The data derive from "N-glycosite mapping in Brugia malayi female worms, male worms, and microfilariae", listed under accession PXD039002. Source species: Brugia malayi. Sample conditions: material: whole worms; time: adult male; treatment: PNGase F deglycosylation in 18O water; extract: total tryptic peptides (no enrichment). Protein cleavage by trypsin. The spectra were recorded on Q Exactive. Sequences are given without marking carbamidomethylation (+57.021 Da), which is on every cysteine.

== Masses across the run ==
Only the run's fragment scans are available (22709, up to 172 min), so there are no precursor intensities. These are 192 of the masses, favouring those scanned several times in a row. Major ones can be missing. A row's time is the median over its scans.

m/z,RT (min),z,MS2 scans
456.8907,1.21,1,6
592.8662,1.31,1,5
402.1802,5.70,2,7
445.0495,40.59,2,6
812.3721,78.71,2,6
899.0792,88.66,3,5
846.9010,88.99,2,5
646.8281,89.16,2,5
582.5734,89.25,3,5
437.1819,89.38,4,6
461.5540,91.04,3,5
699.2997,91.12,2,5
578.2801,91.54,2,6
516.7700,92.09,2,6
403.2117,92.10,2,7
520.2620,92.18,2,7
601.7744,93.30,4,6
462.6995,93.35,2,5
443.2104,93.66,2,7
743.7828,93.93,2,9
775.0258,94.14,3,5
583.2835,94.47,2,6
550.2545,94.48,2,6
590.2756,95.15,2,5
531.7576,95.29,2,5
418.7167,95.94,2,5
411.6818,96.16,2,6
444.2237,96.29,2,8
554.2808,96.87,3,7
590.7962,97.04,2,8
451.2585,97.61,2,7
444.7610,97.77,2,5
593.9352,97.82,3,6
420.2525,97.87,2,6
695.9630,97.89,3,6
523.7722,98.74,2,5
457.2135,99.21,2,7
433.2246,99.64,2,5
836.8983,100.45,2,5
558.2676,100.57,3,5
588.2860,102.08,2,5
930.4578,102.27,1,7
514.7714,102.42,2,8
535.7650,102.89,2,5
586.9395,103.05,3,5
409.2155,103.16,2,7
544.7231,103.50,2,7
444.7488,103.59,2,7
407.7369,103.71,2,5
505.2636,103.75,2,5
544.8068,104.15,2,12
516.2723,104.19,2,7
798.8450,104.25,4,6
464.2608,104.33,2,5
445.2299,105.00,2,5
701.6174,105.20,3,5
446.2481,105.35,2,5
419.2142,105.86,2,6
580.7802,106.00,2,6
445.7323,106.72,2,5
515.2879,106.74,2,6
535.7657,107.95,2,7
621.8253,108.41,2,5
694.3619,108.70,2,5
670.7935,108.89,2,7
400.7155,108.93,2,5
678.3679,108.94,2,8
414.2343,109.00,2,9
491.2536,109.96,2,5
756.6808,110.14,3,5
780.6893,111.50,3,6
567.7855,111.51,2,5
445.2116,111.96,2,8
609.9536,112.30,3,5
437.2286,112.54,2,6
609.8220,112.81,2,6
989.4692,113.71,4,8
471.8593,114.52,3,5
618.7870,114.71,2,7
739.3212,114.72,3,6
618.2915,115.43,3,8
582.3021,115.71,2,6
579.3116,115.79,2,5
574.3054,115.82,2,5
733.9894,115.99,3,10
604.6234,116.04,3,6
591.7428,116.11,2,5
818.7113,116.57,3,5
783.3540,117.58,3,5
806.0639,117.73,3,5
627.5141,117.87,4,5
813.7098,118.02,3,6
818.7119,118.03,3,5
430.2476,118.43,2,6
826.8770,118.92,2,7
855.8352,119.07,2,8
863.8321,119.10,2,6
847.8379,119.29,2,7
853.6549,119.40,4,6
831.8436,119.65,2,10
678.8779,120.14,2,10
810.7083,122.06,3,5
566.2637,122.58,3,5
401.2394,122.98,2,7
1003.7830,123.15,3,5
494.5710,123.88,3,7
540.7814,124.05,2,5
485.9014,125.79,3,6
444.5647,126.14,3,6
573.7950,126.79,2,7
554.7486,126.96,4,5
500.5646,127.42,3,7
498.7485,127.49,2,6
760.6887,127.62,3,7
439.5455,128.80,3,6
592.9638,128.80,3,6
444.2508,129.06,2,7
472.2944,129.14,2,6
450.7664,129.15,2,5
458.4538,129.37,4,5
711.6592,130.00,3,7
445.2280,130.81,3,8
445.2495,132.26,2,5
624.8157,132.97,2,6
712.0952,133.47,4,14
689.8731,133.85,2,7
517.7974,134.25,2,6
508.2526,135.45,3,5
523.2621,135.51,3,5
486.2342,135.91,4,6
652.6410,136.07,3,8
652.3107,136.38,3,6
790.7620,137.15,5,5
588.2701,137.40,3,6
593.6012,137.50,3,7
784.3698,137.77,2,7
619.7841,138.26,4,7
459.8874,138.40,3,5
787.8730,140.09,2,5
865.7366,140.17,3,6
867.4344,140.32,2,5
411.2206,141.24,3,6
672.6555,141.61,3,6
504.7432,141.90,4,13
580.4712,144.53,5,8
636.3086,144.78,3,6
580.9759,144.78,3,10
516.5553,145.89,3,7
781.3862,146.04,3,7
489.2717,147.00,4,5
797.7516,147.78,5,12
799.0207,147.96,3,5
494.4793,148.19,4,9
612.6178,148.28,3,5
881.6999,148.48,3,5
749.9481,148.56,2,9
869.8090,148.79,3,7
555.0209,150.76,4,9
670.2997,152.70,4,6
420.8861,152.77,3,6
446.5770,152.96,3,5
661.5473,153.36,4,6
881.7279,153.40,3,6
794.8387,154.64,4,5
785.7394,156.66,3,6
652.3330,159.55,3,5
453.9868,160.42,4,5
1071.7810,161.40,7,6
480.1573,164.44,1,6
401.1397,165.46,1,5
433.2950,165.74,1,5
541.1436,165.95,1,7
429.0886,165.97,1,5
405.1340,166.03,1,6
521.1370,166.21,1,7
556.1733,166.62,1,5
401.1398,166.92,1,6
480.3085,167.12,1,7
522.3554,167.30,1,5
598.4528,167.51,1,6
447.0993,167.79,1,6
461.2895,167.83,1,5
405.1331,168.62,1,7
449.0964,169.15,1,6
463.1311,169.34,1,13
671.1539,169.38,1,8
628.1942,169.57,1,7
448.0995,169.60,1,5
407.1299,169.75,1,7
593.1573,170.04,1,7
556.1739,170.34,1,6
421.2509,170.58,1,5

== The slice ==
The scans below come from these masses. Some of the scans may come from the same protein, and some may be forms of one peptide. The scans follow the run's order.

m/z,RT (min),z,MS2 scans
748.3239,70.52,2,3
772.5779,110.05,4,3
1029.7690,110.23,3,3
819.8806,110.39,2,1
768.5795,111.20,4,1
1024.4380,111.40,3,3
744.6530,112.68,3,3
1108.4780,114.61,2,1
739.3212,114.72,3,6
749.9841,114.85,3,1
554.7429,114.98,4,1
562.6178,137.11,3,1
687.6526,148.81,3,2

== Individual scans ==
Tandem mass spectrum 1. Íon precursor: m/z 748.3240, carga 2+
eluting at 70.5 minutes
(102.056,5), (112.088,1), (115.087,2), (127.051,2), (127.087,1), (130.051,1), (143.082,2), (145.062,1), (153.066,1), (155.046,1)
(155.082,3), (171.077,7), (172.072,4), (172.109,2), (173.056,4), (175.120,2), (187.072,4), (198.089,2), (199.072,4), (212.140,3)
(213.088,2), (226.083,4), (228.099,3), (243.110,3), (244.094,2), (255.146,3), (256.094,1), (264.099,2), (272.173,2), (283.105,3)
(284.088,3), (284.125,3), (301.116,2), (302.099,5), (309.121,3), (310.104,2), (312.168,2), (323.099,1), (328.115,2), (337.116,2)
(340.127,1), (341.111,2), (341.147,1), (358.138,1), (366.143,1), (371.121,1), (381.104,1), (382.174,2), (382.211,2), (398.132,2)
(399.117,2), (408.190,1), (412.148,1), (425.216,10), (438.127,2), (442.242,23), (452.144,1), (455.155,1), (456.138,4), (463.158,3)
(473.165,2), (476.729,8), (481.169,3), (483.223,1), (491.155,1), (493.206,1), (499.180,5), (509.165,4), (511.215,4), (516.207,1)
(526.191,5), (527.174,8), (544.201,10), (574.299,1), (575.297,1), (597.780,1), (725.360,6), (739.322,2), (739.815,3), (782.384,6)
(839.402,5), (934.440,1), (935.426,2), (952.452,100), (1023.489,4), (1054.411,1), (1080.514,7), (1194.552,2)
Peptide matches:
* DGENGAP[Oxidation]GGPGEP[Oxidation]GPR (confidence 0.75)
From: BMA-COL-48 (bma-col-48, A0A0J9XPT7), if the peptide is right
Peaks accounted for:
| m/z | ion |
|---|---|
| 175.120 | y1 |
| 272.173 | y2 |
| 442.242 | y4 |
| 725.360 | y7 |
| 782.384 | y8 |
| 839.402 | y9 |
| 952.452 | y10 |
| 476.729 | y10^2 |
| 1023.489 | y11 |
| 1080.514 | y12 |
| 1194.552 | y13 |
| 597.780 | y13^2 |
| 173.056 | b2 |
| 302.099 | b3 |
| 473.165 | b5 |
| 544.201 | b6 |
| 1054.411 | b12 |
| 255.146 | y2-17 |
| 312.168 | y3-17 |
| 425.216 | y4-17 |
| 934.440 | y10-18 |
| 935.426 | y10-17 |
| 155.046 | b2-18 |
| 284.088 | b3-18 |
| 398.132 | b4-18 |
| 399.117 | b4-17 |
| 455.155 | b5-18 |
| 456.138 | b5-17 |
| 526.191 | b6-18 |
| 527.174 | b6-17 |
| 145.062 | a2 |
| 516.207 | a6 |
| 739.322 | precursor-18^2 |
| 739.815 | precursor-17^2 |
| 127.087 | int(GP-28) |
| 143.082 | int(P[Oxidation]G-28) |
| 155.082 | int(GP) |
| 171.077 | int(P[Oxidation]G) |
| 172.072 | int(NG) |
| 187.072 | int(GE) |
| 226.083 | int(EN-18) |
| 228.099 | int(P[Oxidation]GG) |
| 243.110 | int(NGA) |
| 244.094 | int(EN) |
| 283.105 | int(GEN-18) |
| 284.125 | int(PGE) |
| 301.116 | int(GEN) |
| 341.147 | int(GPGE) |
| 358.138 | int(GENG) |
| 382.174 | int(P[Oxidation]GGPG) |
| 511.215 | int(P[Oxidation]GGPGE) |
| 102.056 | imm(E) |
| 112.088 | imm(R-17) |

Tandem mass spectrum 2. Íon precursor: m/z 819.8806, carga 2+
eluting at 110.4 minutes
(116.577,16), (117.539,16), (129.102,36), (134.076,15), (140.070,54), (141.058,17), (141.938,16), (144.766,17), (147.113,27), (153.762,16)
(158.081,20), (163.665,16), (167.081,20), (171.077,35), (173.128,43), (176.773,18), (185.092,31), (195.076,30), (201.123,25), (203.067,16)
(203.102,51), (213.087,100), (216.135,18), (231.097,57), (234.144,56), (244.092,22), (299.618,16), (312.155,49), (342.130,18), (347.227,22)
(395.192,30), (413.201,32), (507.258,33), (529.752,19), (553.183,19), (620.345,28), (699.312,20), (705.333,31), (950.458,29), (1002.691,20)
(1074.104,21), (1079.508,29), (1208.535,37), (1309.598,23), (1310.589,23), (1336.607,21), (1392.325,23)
Peptide matches:
* ETVTEESDQLCLSK (confidence 0.99)
From: BMA-EEF-2 (bma-eef-2, A0A0H5S693)
Peaks accounted for:
| m/z | ion |
|---|---|
| 147.113 | y1 |
| 234.144 | y2 |
| 347.227 | y3 |
| 507.258 | y4 |
| 620.345 | y5 |
| 950.458 | y8 |
| 1079.508 | y9 |
| 1208.535 | y10 |
| 1309.598 | y11 |
| 231.097 | b2 |
| 129.102 | y1-18 |
| 216.135 | y2-18 |
| 213.087 | b2-18 |
| 312.155 | b3-18 |
| 413.201 | b4-18 |
| 203.102 | a2 |
| 173.128 | int(TV-28) |
| 201.123 | int(TV) |
| 203.067 | int(SD) |
| 244.092 | int(DQ) |

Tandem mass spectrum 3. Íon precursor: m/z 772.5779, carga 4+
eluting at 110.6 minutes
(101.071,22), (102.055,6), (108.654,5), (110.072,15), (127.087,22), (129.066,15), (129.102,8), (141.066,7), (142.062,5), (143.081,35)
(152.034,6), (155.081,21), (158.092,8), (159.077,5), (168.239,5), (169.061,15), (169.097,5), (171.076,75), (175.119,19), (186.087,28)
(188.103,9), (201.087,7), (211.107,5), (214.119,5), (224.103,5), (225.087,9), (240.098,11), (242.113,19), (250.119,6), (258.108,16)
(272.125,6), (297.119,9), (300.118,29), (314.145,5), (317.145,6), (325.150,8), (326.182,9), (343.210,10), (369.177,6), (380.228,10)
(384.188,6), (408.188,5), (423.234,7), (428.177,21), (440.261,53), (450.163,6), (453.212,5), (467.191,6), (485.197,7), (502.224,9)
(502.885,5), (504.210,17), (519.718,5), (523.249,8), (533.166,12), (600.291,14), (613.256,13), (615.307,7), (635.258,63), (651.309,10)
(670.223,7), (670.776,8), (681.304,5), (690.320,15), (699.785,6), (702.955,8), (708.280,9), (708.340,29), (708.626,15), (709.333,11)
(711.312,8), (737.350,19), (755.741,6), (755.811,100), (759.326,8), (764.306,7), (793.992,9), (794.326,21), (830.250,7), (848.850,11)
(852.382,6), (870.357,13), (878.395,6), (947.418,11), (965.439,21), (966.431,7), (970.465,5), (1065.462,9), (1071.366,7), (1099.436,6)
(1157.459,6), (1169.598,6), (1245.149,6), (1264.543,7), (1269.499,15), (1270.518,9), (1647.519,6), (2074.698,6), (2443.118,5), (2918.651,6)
Peptide matches:
* GPP[Oxidation]GPTGQP[Oxidation]GSP[Oxidation]GEQGQP[Oxidation]GAP[Oxidation]GSCDHCPPAR (confidence 0.70)
* GP[Oxidation]PGPTGQP[Oxidation]GSP[Oxidation]GEQGQP[Oxidation]GAP[Oxidation]GSCDHCPPAR (confidence 0.05)
These differ only in where the modification sits.
From: BMA-COL-48 (bma-col-48, A0A0J9XPT7), if the peptide is right
Peaks accounted for (top candidate):
| m/z | ion |
|---|---|
| 175.119 | y1 |
| 343.210 | y3 |
| 440.261 | y4 |
| 600.291 | y5 |
| 737.350 | y6 |
| 369.177 | y6^2 |
| 852.382 | y7 |
| 1099.436 | y9 |
| 1269.499 | y11 |
| 635.258 | y11^2 |
| 670.776 | y12^2 |
| 755.811 | y14^2 |
| 504.210 | y14^3 |
| 793.992 | y23^3 |
| 155.081 | b2 |
| 325.150 | b4 |
| 523.249 | b6 |
| 878.395 | b10 |
| 965.439 | b11 |
| 1264.543 | b14 |
| 158.092 | y1-17 |
| 326.182 | y3-17 |
| 423.234 | y4-17 |
| 250.119 | b3-18 |
| 690.320 | b8-18 |
| 947.418 | b11-18 |
| 127.087 | a2 |
| 129.066 | int(GA) |
| 141.066 | int(TG-18) |
| 143.081 | int(P[Oxidation]G-28) |
| 159.077 | int(TG) |
| 169.097 | int(PA) |
| 171.076 | int(P[Oxidation]G) |
| 186.087 | int(GQ) |
| 201.087 | int(SP[Oxidation]) |
| 211.107 | int(PP[Oxidation]) |
| 214.119 | int(QP[Oxidation]-28) |
| 240.098 | int(EQ-18) |
| 242.113 | int(QP[Oxidation]) |
| 258.108 | int(EQ) |
| 300.118 | int(P[Oxidation]GE) |
| 314.145 | int(QGQ) |
| 384.188 | int(PTGQ) |
| 428.177 | int(P[Oxidation]GEQ) |
| 485.197 | int(P[Oxidation]GEQG) |
| 533.166 | int(P[Oxidation]GSCD) |
| 613.256 | int(P[Oxidation]GEQGQ) |
| 670.223 | int(P[Oxidation]GSCDH) |
| 101.071 | imm(Q) |
| 102.055 | imm(E) |
| 110.072 | imm(H) |
| 794.326 | y23^3 M+1 |

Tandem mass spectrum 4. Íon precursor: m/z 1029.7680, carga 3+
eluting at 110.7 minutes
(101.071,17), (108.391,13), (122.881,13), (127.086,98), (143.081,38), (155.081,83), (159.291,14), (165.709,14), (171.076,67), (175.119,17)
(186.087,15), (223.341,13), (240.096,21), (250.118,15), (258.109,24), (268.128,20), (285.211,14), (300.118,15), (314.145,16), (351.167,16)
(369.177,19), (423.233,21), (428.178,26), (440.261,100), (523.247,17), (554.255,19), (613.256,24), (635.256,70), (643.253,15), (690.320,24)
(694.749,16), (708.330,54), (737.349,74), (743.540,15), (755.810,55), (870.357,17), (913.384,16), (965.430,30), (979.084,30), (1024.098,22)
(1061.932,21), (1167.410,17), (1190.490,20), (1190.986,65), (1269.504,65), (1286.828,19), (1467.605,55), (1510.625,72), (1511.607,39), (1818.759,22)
Peptide matches:
* GPP[Oxidation]GPTGQP[Oxidation]GSP[Oxidation]GEQGQP[Oxidation]GAP[Oxidation]GSCDHCPPAR (confidence 0.35)
From: BMA-COL-48 (bma-col-48, A0A0J9XPT7), if the peptide is right
Peaks accounted for:
| m/z | ion |
|---|---|
| 175.119 | y1 |
| 440.261 | y4 |
| 737.349 | y6 |
| 369.177 | y6^2 |
| 1269.504 | y11 |
| 635.256 | y11^2 |
| 1510.625 | y14 |
| 755.810 | y14^2 |
| 1061.932 | y20^2 |
| 1190.490 | y23^2 |
| 155.081 | b2 |
| 268.128 | b3 |
| 523.247 | b6 |
| 708.330 | b8 |
| 965.430 | b11 |
| 423.233 | y4-17 |
| 250.118 | b3-18 |
| 690.320 | b8-18 |
| 127.086 | a2 |
| 1024.098 | precursor-17^3 |
| 143.081 | int(P[Oxidation]G-28) |
| 171.076 | int(P[Oxidation]G) |
| 186.087 | int(GQ) |
| 240.096 | int(EQ-18) |
| 258.109 | int(EQ) |
| 300.118 | int(P[Oxidation]GE) |
| 314.145 | int(QGQ) |
| 428.178 | int(P[Oxidation]GEQ) |
| 554.255 | int(P[Oxidation]GPTGQ) |
| 613.256 | int(P[Oxidation]GEQGQ) |
| 101.071 | imm(Q) |

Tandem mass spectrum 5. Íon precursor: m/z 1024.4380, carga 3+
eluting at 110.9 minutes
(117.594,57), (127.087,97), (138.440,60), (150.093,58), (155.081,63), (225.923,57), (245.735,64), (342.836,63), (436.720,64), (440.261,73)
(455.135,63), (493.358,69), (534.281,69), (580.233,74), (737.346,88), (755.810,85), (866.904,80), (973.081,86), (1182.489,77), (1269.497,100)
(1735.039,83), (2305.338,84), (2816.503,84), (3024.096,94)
Peptide matches:
* GPP[Oxidation]GPTGQP[Oxidation]GSPGEQGQP[Oxidation]GAP[Oxidation]GSCDHCPPAR (confidence 0.35)
From: BMA-COL-48 (bma-col-48, A0A0J9XPT7), if the peptide is right
Peaks accounted for:
| m/z | ion |
|---|---|
| 440.261 | y4 |
| 737.346 | y6 |
| 1269.497 | y11 |
| 755.810 | y14^2 |
| 1182.489 | y23^2 |
| 973.081 | y29^3 |
| 155.081 | b2 |
| 127.087 | a2 |

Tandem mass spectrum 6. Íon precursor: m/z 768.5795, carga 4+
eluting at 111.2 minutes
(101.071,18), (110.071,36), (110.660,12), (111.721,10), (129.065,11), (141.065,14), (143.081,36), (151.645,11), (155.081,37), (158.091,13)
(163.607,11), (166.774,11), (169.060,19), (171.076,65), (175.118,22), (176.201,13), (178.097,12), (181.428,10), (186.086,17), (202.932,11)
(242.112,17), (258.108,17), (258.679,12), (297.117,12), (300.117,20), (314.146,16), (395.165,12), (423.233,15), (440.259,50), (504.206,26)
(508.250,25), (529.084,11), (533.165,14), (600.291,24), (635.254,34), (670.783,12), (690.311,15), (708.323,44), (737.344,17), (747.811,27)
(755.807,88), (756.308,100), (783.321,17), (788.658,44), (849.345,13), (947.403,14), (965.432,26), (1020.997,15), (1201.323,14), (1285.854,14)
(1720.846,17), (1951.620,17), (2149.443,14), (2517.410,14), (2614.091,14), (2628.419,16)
Peptide matches:
* GPP[Oxidation]GPTGQP[Oxidation]GSPGEQGQP[Oxidation]GAP[Oxidation]GSCDHCPPAR (confidence 0.35)
From: BMA-COL-48 (bma-col-48, A0A0J9XPT7), if the peptide is right
Peaks accounted for:
| m/z | ion |
|---|---|
| 175.118 | y1 |
| 440.259 | y4 |
| 600.291 | y5 |
| 737.344 | y6 |
| 635.254 | y11^2 |
| 670.783 | y12^2 |
| 755.807 | y14^2 |
| 504.206 | y14^3 |
| 788.658 | y23^3 |
| 155.081 | b2 |
| 708.323 | b8 |
| 965.432 | b11 |
| 158.091 | y1-17 |
| 423.233 | y4-17 |
| 690.311 | b8-18 |
| 947.403 | b11-18 |
| 129.065 | int(GA) |
| 143.081 | int(P[Oxidation]G-28) |
| 171.076 | int(P[Oxidation]G) |
| 186.086 | int(GQ) |
| 242.112 | int(QP[Oxidation]) |
| 258.108 | int(EQ) |
| 314.146 | int(QGQ) |
| 533.165 | int(P[Oxidation]GSCD) |
| 101.071 | imm(Q) |
| 110.071 | imm(H) |
| 756.308 | y14^2 M+1 |

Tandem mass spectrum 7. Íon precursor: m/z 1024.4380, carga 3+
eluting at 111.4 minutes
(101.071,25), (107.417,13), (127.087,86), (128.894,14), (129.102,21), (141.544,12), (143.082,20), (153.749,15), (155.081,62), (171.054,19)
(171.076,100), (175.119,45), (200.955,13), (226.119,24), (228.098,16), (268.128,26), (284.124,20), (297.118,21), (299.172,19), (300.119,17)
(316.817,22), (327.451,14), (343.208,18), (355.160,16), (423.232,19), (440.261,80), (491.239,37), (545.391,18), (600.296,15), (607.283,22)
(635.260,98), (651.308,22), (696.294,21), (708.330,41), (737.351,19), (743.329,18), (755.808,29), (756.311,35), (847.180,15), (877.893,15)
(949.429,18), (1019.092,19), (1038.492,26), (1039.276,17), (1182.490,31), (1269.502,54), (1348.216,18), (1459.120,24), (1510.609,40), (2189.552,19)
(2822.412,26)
Peptide matches:
* GPP[Oxidation]GPTGQPGSP[Oxidation]GEQGQP[Oxidation]GAP[Oxidation]GSCDHCPPAR (confidence 0.35)
From: BMA-COL-48 (bma-col-48, A0A0J9XPT7), if the peptide is right
Peaks accounted for:
| m/z | ion |
|---|---|
| 175.119 | y1 |
| 343.208 | y3 |
| 440.261 | y4 |
| 600.296 | y5 |
| 737.351 | y6 |
| 1269.502 | y11 |
| 635.260 | y11^2 |
| 1510.609 | y14 |
| 755.808 | y14^2 |
| 1182.490 | y23^2 |
| 1459.120 | y29^2 |
| 155.081 | b2 |
| 268.128 | b3 |
| 708.330 | b8 |
| 949.429 | b11 |
| 423.232 | y4-17 |
| 127.087 | a2 |
| 143.082 | int(P[Oxidation]G-28) |
| 171.076 | int(P[Oxidation]G) |
| 226.119 | int(QP) |
| 300.119 | int(P[Oxidation]GE) |
| 355.160 | int(PGSP[Oxidation]) |
| 101.071 | imm(Q) |
| 756.311 | y14^2 M+1 |

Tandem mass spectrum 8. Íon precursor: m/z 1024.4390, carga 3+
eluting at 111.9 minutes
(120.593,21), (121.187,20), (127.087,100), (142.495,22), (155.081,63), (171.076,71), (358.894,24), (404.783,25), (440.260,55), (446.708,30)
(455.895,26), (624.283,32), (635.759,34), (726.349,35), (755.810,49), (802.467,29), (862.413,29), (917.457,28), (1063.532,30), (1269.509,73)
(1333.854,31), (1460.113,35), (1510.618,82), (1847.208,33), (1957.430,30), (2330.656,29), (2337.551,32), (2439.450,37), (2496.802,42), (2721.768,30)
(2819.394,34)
Peptide matches:
* GPP[Oxidation]GPTGQPGSP[Oxidation]GEQGQP[Oxidation]GAP[Oxidation]GSCDHCPPAR (confidence 0.15)
* GPPGPTGQP[Oxidation]GSP[Oxidation]GEQGQP[Oxidation]GAP[Oxidation]GSCDHCPPAR (confidence 0.15)
These differ only in where the modification sits.
From: BMA-COL-48 (bma-col-48, A0A0J9XPT7), if the peptide is right
Peaks accounted for (top candidate):
| m/z | ion |
|---|---|
| 440.260 | y4 |
| 1269.509 | y11 |
| 1510.618 | y14 |
| 755.810 | y14^2 |
| 155.081 | b2 |
| 862.413 | b10 |
| 127.087 | a2 |

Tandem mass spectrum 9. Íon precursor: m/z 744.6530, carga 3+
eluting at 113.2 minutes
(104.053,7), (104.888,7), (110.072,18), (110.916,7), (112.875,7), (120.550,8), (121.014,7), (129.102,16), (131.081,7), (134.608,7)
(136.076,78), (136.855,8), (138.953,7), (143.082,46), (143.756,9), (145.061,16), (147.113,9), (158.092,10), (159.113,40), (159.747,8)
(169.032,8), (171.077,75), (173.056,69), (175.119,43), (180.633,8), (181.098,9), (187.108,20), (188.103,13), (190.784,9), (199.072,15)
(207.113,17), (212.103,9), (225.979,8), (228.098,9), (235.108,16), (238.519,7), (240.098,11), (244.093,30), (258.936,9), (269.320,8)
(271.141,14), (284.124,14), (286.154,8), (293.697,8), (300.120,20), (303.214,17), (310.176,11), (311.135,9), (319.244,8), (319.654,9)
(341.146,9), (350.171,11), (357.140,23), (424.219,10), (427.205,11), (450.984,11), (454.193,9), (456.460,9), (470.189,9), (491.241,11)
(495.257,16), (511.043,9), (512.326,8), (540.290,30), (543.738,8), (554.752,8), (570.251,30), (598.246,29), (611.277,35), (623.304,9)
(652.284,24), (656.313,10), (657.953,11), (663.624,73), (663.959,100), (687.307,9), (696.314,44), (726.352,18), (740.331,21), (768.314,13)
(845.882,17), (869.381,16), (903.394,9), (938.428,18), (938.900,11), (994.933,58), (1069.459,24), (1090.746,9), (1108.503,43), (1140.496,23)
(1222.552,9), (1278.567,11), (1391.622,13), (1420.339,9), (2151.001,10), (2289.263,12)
Peptide matches:
* DGAP[Oxidation]GEGP[Oxidation]GAP[Oxidation]GP[Oxidation]P[Oxidation]GPDADLHDR (confidence 0.60)
From: BMA-COL-48 (bma-col-48, A0A0J9XPT7), if the peptide is right
Peaks accounted for:
| m/z | ion |
|---|---|
| 175.119 | y1 |
| 427.205 | y3 |
| 540.290 | y4 |
| 726.352 | y6 |
| 938.428 | y8 |
| 1108.503 | y10 |
| 554.752 | y10^2 |
| 611.277 | y11^2 |
| 1278.567 | y12 |
| 1391.622 | y13 |
| 696.314 | y13^2 |
| 994.933 | y20^2 |
| 663.624 | y20^3 |
| 173.056 | b2 |
| 244.093 | b3 |
| 357.140 | b4 |
| 158.092 | y1-17 |
| 687.307 | y13-18^2 |
| 145.061 | a2 |
| 228.098 | int(GP[Oxidation]G) |
| 284.124 | int(P[Oxidation]GP[Oxidation]) |
| 300.120 | int(P[Oxidation]GE) |
| 341.146 | int(GP[Oxidation]P[Oxidation]G) |
| 454.193 | int(P[Oxidation]GP[Oxidation]P[Oxidation]G) |
| 470.189 | int(P[Oxidation]GEGP[Oxidation]) |
| 110.072 | imm(H) |
| 663.959 | y20^3 M+1 |

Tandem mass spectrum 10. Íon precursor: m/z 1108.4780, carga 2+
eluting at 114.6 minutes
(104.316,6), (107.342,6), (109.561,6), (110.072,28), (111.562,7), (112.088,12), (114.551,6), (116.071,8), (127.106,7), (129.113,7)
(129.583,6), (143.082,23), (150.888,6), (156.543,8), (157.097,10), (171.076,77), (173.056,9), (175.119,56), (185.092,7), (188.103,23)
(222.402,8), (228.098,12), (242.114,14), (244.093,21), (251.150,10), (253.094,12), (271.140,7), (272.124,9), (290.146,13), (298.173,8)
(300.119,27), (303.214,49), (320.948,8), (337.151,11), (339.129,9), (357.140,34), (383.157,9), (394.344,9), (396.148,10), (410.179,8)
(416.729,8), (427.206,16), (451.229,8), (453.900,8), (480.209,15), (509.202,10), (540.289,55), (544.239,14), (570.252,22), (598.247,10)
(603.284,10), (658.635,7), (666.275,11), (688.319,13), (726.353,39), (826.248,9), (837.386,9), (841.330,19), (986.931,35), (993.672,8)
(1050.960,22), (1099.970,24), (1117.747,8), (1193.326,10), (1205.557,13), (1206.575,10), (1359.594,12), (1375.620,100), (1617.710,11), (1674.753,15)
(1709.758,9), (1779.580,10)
Peptide matches:
* DGAP[Oxidation]GEGP[Oxidation]GAP[Oxidation]GPP[Oxidation]GPDADLHDR (confidence 0.65)
From: BMA-COL-48 (bma-col-48, A0A0J9XPT7), if the peptide is right
Peaks accounted for:
| m/z | ion |
|---|---|
| 175.119 | y1 |
| 290.146 | y2 |
| 427.206 | y3 |
| 540.289 | y4 |
| 726.353 | y6 |
| 1205.557 | y11 |
| 603.284 | y11^2 |
| 1375.620 | y13 |
| 688.319 | y13^2 |
| 837.386 | y17^2 |
| 986.931 | y20^2 |
| 1050.960 | y22^2 |
| 173.056 | b2 |
| 244.093 | b3 |
| 357.140 | b4 |
| 841.330 | b10 |
| 410.179 | y3-17 |
| 339.129 | b4-18 |
| 396.148 | b5-18 |
| 1099.970 | precursor-17^2 |
| 143.082 | int(P[Oxidation]G-28) |
| 157.097 | int(AP[Oxidation]-28) |
| 171.076 | int(P[Oxidation]G) |
| 185.092 | int(AP[Oxidation]) |
| 228.098 | int(GP[Oxidation]G) |
| 242.114 | int(GAP[Oxidation]) |
| 251.150 | int(LH) |
| 253.094 | int(HD) |
| 300.119 | int(P[Oxidation]GE) |
| 383.157 | int(P[Oxidation]GPD) |
| 480.209 | int(PP[Oxidation]GPD) |
| 110.072 | imm(H) |
| 112.088 | imm(R-17) |
| 129.113 | imm(R) |

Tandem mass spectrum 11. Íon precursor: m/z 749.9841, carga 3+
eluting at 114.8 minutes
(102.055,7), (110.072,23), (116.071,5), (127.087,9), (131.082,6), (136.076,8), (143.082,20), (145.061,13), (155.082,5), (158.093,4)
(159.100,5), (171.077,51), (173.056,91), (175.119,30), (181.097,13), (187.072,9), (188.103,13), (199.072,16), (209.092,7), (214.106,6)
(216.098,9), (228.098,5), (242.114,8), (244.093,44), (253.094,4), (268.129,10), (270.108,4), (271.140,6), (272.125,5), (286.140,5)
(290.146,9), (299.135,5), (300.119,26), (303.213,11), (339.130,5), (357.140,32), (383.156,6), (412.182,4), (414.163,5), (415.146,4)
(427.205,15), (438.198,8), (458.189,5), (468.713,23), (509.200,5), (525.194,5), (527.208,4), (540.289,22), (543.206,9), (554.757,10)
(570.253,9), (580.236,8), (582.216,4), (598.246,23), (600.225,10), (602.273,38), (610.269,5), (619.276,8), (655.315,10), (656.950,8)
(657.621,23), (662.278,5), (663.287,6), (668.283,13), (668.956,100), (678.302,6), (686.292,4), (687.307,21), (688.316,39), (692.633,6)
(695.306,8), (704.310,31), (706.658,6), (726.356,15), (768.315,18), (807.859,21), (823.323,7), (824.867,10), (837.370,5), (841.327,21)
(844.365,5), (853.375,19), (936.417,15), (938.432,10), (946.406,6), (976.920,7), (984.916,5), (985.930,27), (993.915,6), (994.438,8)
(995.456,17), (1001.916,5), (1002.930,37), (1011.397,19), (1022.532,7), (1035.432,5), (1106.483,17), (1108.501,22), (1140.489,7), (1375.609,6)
Peptide matches: not identified

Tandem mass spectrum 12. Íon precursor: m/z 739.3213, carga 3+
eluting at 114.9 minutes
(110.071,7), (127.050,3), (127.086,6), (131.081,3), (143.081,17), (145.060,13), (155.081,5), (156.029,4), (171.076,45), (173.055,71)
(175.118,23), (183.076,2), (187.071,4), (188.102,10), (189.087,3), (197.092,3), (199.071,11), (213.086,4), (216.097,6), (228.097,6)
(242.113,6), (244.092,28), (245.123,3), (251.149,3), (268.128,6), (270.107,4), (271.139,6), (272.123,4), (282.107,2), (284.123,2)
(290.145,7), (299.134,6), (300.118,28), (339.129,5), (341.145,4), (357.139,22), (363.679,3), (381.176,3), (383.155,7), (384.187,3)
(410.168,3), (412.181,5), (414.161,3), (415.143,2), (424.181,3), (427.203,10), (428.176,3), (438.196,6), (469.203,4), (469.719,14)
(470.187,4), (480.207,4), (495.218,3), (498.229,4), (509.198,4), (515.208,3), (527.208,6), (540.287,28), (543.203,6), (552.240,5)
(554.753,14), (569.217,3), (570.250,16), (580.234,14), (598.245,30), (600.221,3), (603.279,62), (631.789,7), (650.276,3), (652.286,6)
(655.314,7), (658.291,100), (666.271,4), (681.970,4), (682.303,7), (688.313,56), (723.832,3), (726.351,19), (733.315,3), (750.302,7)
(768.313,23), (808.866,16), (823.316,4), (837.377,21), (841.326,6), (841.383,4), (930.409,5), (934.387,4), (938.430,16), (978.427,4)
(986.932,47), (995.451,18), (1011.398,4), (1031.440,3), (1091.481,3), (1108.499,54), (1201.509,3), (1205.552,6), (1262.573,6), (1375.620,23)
Peptide matches:
* DGAP[Oxidation]GEGP[Oxidation]GAP[Oxidation]GPP[Oxidation]GPDADLHDR (confidence 0.75)
From: BMA-COL-48 (bma-col-48, A0A0J9XPT7), if the peptide is right
Peaks accounted for:
| m/z | ion |
|---|---|
| 175.118 | y1 |
| 290.145 | y2 |
| 427.203 | y3 |
| 540.287 | y4 |
| 655.314 | y5 |
| 726.351 | y6 |
| 363.679 | y6^2 |
| 841.383 | y7 |
| 938.430 | y8 |
| 469.719 | y8^2 |
| 995.451 | y9 |
| 498.229 | y9^2 |
| 1108.499 | y10 |
| 554.753 | y10^2 |
| 1205.552 | y11 |
| 603.279 | y11^2 |
| 1262.573 | y12 |
| 631.789 | y12^2 |
| 1375.620 | y13 |
| 688.313 | y13^2 |
| 723.832 | y14^2 |
| 808.866 | y16^2 |
| 837.377 | y17^2 |
| 930.409 | y19^2 |
| 986.932 | y20^2 |
| 658.291 | y20^3 |
| 681.970 | y21^3 |
| 173.055 | b2 |
| 244.092 | b3 |
| 357.139 | b4 |
| 414.161 | b5 |
| 543.203 | b6 |
| 600.221 | b7 |
| 841.326 | b10 |
| 1011.398 | b12 |
| 978.427 | y9-17 |
| 1091.481 | y10-17 |
| 339.129 | b4-18 |
| 823.316 | b10-18 |
| 145.060 | a2 |
| 216.097 | a3 |
| 515.208 | a6 |
| 733.315 | precursor-18^3 |
| 127.086 | int(GP-28) |
| 143.081 | int(P[Oxidation]G-28) |
| 155.081 | int(GP) |
| 171.076 | int(P[Oxidation]G) |
| 187.071 | int(GE) |
| 213.086 | int(PD) |
| 228.097 | int(GP[Oxidation]G) |
| 242.113 | int(GAP[Oxidation]) |
| 251.149 | int(LH) |
| 268.128 | int(P[Oxidation]GP) |
| 270.107 | int(GPD) |
| 282.107 | int(P[Oxidation]GE-18) |
| 284.123 | int(PDA) |
| 299.134 | int(GAP[Oxidation]G) |
| 300.118 | int(P[Oxidation]GE) |
| 341.145 | int(GPDA) |
| 381.176 | int(P[Oxidation]GPP[Oxidation]) |
| 383.155 | int(P[Oxidation]GPD) |
| 412.181 | int(P[Oxidation]GAP[Oxidation]G) |
| 438.196 | int(P[Oxidation]GPP[Oxidation]G) |
| 470.187 | int(P[Oxidation]GEGP[Oxidation]) |
| 480.207 | int(PP[Oxidation]GPD) |
| 527.208 | int(P[Oxidation]GEGP[Oxidation]G) |
| 569.217 | int(P[Oxidation]GPDAD) |
| 110.071 | imm(H) |
| 682.303 | y21^3 M+1 |

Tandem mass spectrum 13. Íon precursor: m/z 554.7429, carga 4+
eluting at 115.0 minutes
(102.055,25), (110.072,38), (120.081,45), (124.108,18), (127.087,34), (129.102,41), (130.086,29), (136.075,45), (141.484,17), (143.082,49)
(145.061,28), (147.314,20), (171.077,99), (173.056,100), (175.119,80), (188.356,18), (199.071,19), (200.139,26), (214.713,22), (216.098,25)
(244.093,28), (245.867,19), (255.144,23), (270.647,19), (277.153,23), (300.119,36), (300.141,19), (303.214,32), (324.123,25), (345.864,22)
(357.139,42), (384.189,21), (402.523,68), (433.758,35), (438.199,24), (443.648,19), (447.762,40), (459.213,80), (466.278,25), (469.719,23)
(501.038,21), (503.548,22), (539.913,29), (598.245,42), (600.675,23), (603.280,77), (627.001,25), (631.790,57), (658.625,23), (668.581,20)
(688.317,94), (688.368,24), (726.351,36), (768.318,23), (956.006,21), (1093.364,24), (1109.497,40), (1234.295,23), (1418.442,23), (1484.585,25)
Peptide matches:
* DGAP[Oxidation]GEGP[Oxidation]GAP[Oxidation]GPP[Oxidation]GPDADLHDR (confidence 0.35)
From: BMA-COL-48 (bma-col-48, A0A0J9XPT7), if the peptide is right
Peaks accounted for:
| m/z | ion |
|---|---|
| 175.119 | y1 |
| 270.647 | y4^2 |
| 726.351 | y6 |
| 469.719 | y8^2 |
| 603.280 | y11^2 |
| 402.523 | y11^3 |
| 631.790 | y12^2 |
| 688.317 | y13^2 |
| 459.213 | y13^3 |
| 173.056 | b2 |
| 244.093 | b3 |
| 357.139 | b4 |
| 145.061 | a2 |
| 216.098 | a3 |
| 300.119 | int(P[Oxidation]GE) |
| 438.199 | int(P[Oxidation]GPP[Oxidation]G) |
| 102.055 | imm(E) |
| 110.072 | imm(H) |

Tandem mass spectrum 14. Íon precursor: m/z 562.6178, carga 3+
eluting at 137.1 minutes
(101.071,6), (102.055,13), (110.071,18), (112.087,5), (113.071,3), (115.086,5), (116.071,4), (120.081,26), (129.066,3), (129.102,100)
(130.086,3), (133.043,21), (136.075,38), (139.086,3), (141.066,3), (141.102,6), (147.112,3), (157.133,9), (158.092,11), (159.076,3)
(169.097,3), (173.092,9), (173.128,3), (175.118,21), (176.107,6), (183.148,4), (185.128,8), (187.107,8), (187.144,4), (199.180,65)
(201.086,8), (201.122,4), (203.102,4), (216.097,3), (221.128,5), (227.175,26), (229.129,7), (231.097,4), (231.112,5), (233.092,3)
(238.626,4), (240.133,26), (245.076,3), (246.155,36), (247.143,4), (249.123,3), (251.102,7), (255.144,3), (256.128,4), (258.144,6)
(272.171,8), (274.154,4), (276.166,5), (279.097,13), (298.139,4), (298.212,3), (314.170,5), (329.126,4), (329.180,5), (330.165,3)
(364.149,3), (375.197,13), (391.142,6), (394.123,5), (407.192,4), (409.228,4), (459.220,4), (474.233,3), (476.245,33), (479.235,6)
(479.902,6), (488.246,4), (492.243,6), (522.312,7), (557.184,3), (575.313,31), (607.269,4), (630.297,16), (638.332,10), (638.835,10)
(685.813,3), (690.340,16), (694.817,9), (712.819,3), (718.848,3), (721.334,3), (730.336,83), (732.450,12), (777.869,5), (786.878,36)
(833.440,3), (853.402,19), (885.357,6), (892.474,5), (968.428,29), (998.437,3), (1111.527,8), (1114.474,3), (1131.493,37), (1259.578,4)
Peptide matches:
* ILAEKYDYDVTEAR (confidence 0.99)
From: BMA-EEF-2 (bma-eef-2, A0A0H5S693)
Peaks accounted for:
| m/z | ion |
|---|---|
| 175.118 | y1 |
| 246.155 | y2 |
| 375.197 | y3 |
| 476.245 | y4 |
| 238.626 | y4^2 |
| 575.313 | y5 |
| 690.340 | y6 |
| 853.402 | y7 |
| 968.428 | y8 |
| 1131.493 | y9 |
| 1259.578 | y10 |
| 630.297 | y10^2 |
| 694.817 | y11^2 |
| 730.336 | y12^2 |
| 786.878 | y13^2 |
| 227.175 | b2 |
| 298.212 | b3 |
| 833.440 | b7 |
| 1111.527 | b9 |
| 158.092 | y1-17 |
| 229.129 | y2-17 |
| 459.220 | y4-17 |
| 1114.474 | y9-17 |
| 685.813 | y11-18^2 |
| 721.334 | y12-18^2 |
| 777.869 | y13-18^2 |
| 199.180 | a2 |
| 157.133 | int(LA-28) |
| 173.092 | int(AE-28) |
| 173.128 | int(VT-28) |
| 185.128 | int(LA) |
| 201.086 | int(AE) |
| 201.122 | int(VT) |
| 203.102 | int(TE-28) |
| 231.097 | int(TE) |
| 240.133 | int(EK-18) |
| 251.102 | int(YD-28) |
| 258.144 | int(EK) |
| 279.097 | int(YD) |
| 314.170 | int(LAE) |
| 329.180 | int(AEK) |
| 330.165 | int(VTE) |
| 394.123 | int(DYD) |
| 407.192 | int(KYD) |
| 492.243 | int(AEKY) |
| 557.184 | int(YDYD) |
| 102.055 | imm(E) |
| 112.087 | imm(R-17) |
| 136.075 | imm(Y) |

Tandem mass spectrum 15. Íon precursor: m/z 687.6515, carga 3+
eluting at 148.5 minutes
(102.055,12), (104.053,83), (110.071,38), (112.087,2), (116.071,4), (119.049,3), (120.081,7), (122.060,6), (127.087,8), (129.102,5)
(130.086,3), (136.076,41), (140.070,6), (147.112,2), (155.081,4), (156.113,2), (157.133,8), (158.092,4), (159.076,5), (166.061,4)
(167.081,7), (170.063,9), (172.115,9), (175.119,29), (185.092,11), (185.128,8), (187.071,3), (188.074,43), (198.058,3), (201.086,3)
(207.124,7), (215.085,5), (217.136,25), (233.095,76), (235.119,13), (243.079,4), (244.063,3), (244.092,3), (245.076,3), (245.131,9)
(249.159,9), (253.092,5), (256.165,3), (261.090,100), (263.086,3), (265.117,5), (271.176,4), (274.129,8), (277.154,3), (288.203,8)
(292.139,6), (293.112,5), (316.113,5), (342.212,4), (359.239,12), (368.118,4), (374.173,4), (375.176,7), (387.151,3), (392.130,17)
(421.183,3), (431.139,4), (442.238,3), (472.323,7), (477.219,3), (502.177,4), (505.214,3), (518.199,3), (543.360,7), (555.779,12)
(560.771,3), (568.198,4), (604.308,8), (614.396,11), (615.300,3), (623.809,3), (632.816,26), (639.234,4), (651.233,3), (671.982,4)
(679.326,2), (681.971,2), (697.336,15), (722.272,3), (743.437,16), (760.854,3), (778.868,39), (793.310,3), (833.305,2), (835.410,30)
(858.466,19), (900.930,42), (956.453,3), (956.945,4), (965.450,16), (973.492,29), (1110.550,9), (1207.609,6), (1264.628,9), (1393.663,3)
Peptide matches:
* MEMLYEGPHDDEAAIAIR (confidence 0.99)
From: BMA-EEF-2 (bma-eef-2, A0A0H5S693)
Peaks accounted for:
| m/z | ion |
|---|---|
| 175.119 | y1 |
| 288.203 | y2 |
| 359.239 | y3 |
| 472.323 | y4 |
| 543.360 | y5 |
| 614.396 | y6 |
| 743.437 | y7 |
| 858.466 | y8 |
| 973.492 | y9 |
| 1110.550 | y10 |
| 555.779 | y10^2 |
| 1207.609 | y11 |
| 604.308 | y11^2 |
| 1264.628 | y12 |
| 632.816 | y12^2 |
| 1393.663 | y13 |
| 697.336 | y13^2 |
| 778.868 | y14^2 |
| 835.410 | y15^2 |
| 900.930 | y16^2 |
| 965.450 | y17^2 |
| 261.090 | b2 |
| 392.130 | b3 |
| 505.214 | b4 |
| 158.092 | y1-17 |
| 271.176 | y2-17 |
| 342.212 | y3-17 |
| 623.809 | y12-18^2 |
| 956.945 | y17-17^2 |
| 243.079 | b2-18 |
| 233.095 | a2 |
| 477.219 | a4 |
| 681.971 | precursor-17^3 |
| 127.087 | int(GP-28) |
| 155.081 | int(GP) |
| 157.133 | int(AI-28) |
| 159.076 | int(EG-28) |
| 185.128 | int(AI) |
| 187.071 | int(EG) |
| 201.086 | int(EA) |
| 207.124 | int(PH-28) |
| 217.136 | int(ML-28) |
| 235.119 | int(PH) |
| 245.076 | int(DE) |
| 245.131 | int(ML) |
| 249.159 | int(LY-28) |
| 253.092 | int(HD) |
| 256.165 | int(AAI) |
| 265.117 | int(YE-28) |
| 277.154 | int(LY) |
| 292.139 | int(GPH) |
| 293.112 | int(YE) |
| 316.113 | int(DEA) |
| 368.118 | int(HDD) |
| 374.173 | int(EML) |
| 387.151 | int(DEAA) |
| 421.183 | int(EGPH) |
| 431.139 | int(DDEA) |
| 102.055 | imm(E) |
| 104.053 | imm(M) |
| 110.071 | imm(H) |
| 112.087 | imm(R-17) |
| 136.076 | imm(Y) |

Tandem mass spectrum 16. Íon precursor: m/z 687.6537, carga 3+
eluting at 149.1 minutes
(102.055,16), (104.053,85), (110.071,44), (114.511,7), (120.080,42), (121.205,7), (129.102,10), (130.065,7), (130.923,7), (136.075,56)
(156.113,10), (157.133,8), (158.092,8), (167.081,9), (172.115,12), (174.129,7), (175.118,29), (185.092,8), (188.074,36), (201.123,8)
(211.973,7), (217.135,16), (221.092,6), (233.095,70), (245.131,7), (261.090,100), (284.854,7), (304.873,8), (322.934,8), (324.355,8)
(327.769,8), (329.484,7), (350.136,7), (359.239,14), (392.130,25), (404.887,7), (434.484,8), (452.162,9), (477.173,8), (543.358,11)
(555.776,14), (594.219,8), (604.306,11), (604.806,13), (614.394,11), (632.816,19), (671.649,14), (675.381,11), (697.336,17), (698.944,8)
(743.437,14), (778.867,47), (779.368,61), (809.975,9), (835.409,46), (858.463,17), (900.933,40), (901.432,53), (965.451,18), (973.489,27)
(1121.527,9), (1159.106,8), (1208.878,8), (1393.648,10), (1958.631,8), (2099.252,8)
The same precursor as scan 15. The peaks in common include that scan's y10^2, y11^2, y12^2, y13^2, y14^2, y15^2, y16^2 and y17^2.
Peptide matches:
* MEMLYEGPHDDEAAIAIR (confidence 0.99)
From: BMA-EEF-2 (bma-eef-2, A0A0H5S693)
Peaks accounted for:
| m/z | ion |
|---|---|
| 175.118 | y1 |
| 359.239 | y3 |
| 543.358 | y5 |
| 614.394 | y6 |
| 743.437 | y7 |
| 858.463 | y8 |
| 973.489 | y9 |
| 555.776 | y10^2 |
| 604.306 | y11^2 |
| 632.816 | y12^2 |
| 697.336 | y13^2 |
| 778.867 | y14^2 |
| 835.409 | y15^2 |
| 900.933 | y16^2 |
| 965.451 | y17^2 |
| 261.090 | b2 |
| 392.130 | b3 |
| 158.092 | y1-17 |
| 233.095 | a2 |
| 217.135 | int(ML-28) |
| 245.131 | int(ML) |
| 350.136 | int(YEG) |
| 102.055 | imm(E) |
| 104.053 | imm(M) |
| 110.071 | imm(H) |
| 136.075 | imm(Y) |
| 604.806 | y11^2 M+1 |
| 779.368 | y14^2 M+1 |
| 901.432 | y16^2 M+1 |

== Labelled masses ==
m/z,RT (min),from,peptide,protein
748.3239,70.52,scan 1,DGENGAP[Oxidation]GGPGEP[Oxidation]GPR (uncertain),"bma-col-48, if the peptide is right"
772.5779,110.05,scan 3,GPP[Oxidation]GPTGQP[Oxidation]GSP[Oxidation]GEQGQP[Oxidation]GAP[Oxidation]GSCDHCPPAR (uncertain),"bma-col-48, if the peptide is right"
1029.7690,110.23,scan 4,GPP[Oxidation]GPTGQP[Oxidation]GSP[Oxidation]GEQGQP[Oxidation]GAP[Oxidation]GSCDHCPPAR (only a guess),"bma-col-48, if the peptide is right"
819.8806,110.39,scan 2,ETVTEESDQLCLSK,bma-eef-2
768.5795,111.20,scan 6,GPP[Oxidation]GPTGQP[Oxidation]GSPGEQGQP[Oxidation]GAP[Oxidation]GSCDHCPPAR (only a guess),"bma-col-48, if the peptide is right"
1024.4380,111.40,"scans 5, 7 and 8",GPP[Oxidation]GPTGQPGSP[Oxidation]GEQGQP[Oxidation]GAP[Oxidation]GSCDHCPPAR (only a guess),"bma-col-48, if the peptide is right"
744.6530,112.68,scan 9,DGAP[Oxidation]GEGP[Oxidation]GAP[Oxidation]GP[Oxidation]P[Oxidation]GPDADLHDR (uncertain),"bma-col-48, if the peptide is right"
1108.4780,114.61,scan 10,DGAP[Oxidation]GEGP[Oxidation]GAP[Oxidation]GPP[Oxidation]GPDADLHDR (uncertain),"bma-col-48, if the peptide is right"
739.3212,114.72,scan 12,DGAP[Oxidation]GEGP[Oxidation]GAP[Oxidation]GPP[Oxidation]GPDADLHDR (uncertain),"bma-col-48, if the peptide is right"
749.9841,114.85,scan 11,unknown,-
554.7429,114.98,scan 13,DGAP[Oxidation]GEGP[Oxidation]GAP[Oxidation]GPP[Oxidation]GPDADLHDR (only a guess),"bma-col-48, if the peptide is right"
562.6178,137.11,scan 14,ILAEKYDYDVTEAR,bma-eef-2
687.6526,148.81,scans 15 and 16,MEMLYEGPHDDEAAIAIR,bma-eef-2

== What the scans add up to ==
- Scans 2, 14, 15 and 16: 3 peptides of BMA-EEF-2 (bma-eef-2, A0A0H5S693). These scans cover residues 363-380, 575-588 and 628-641 of its 852 residues.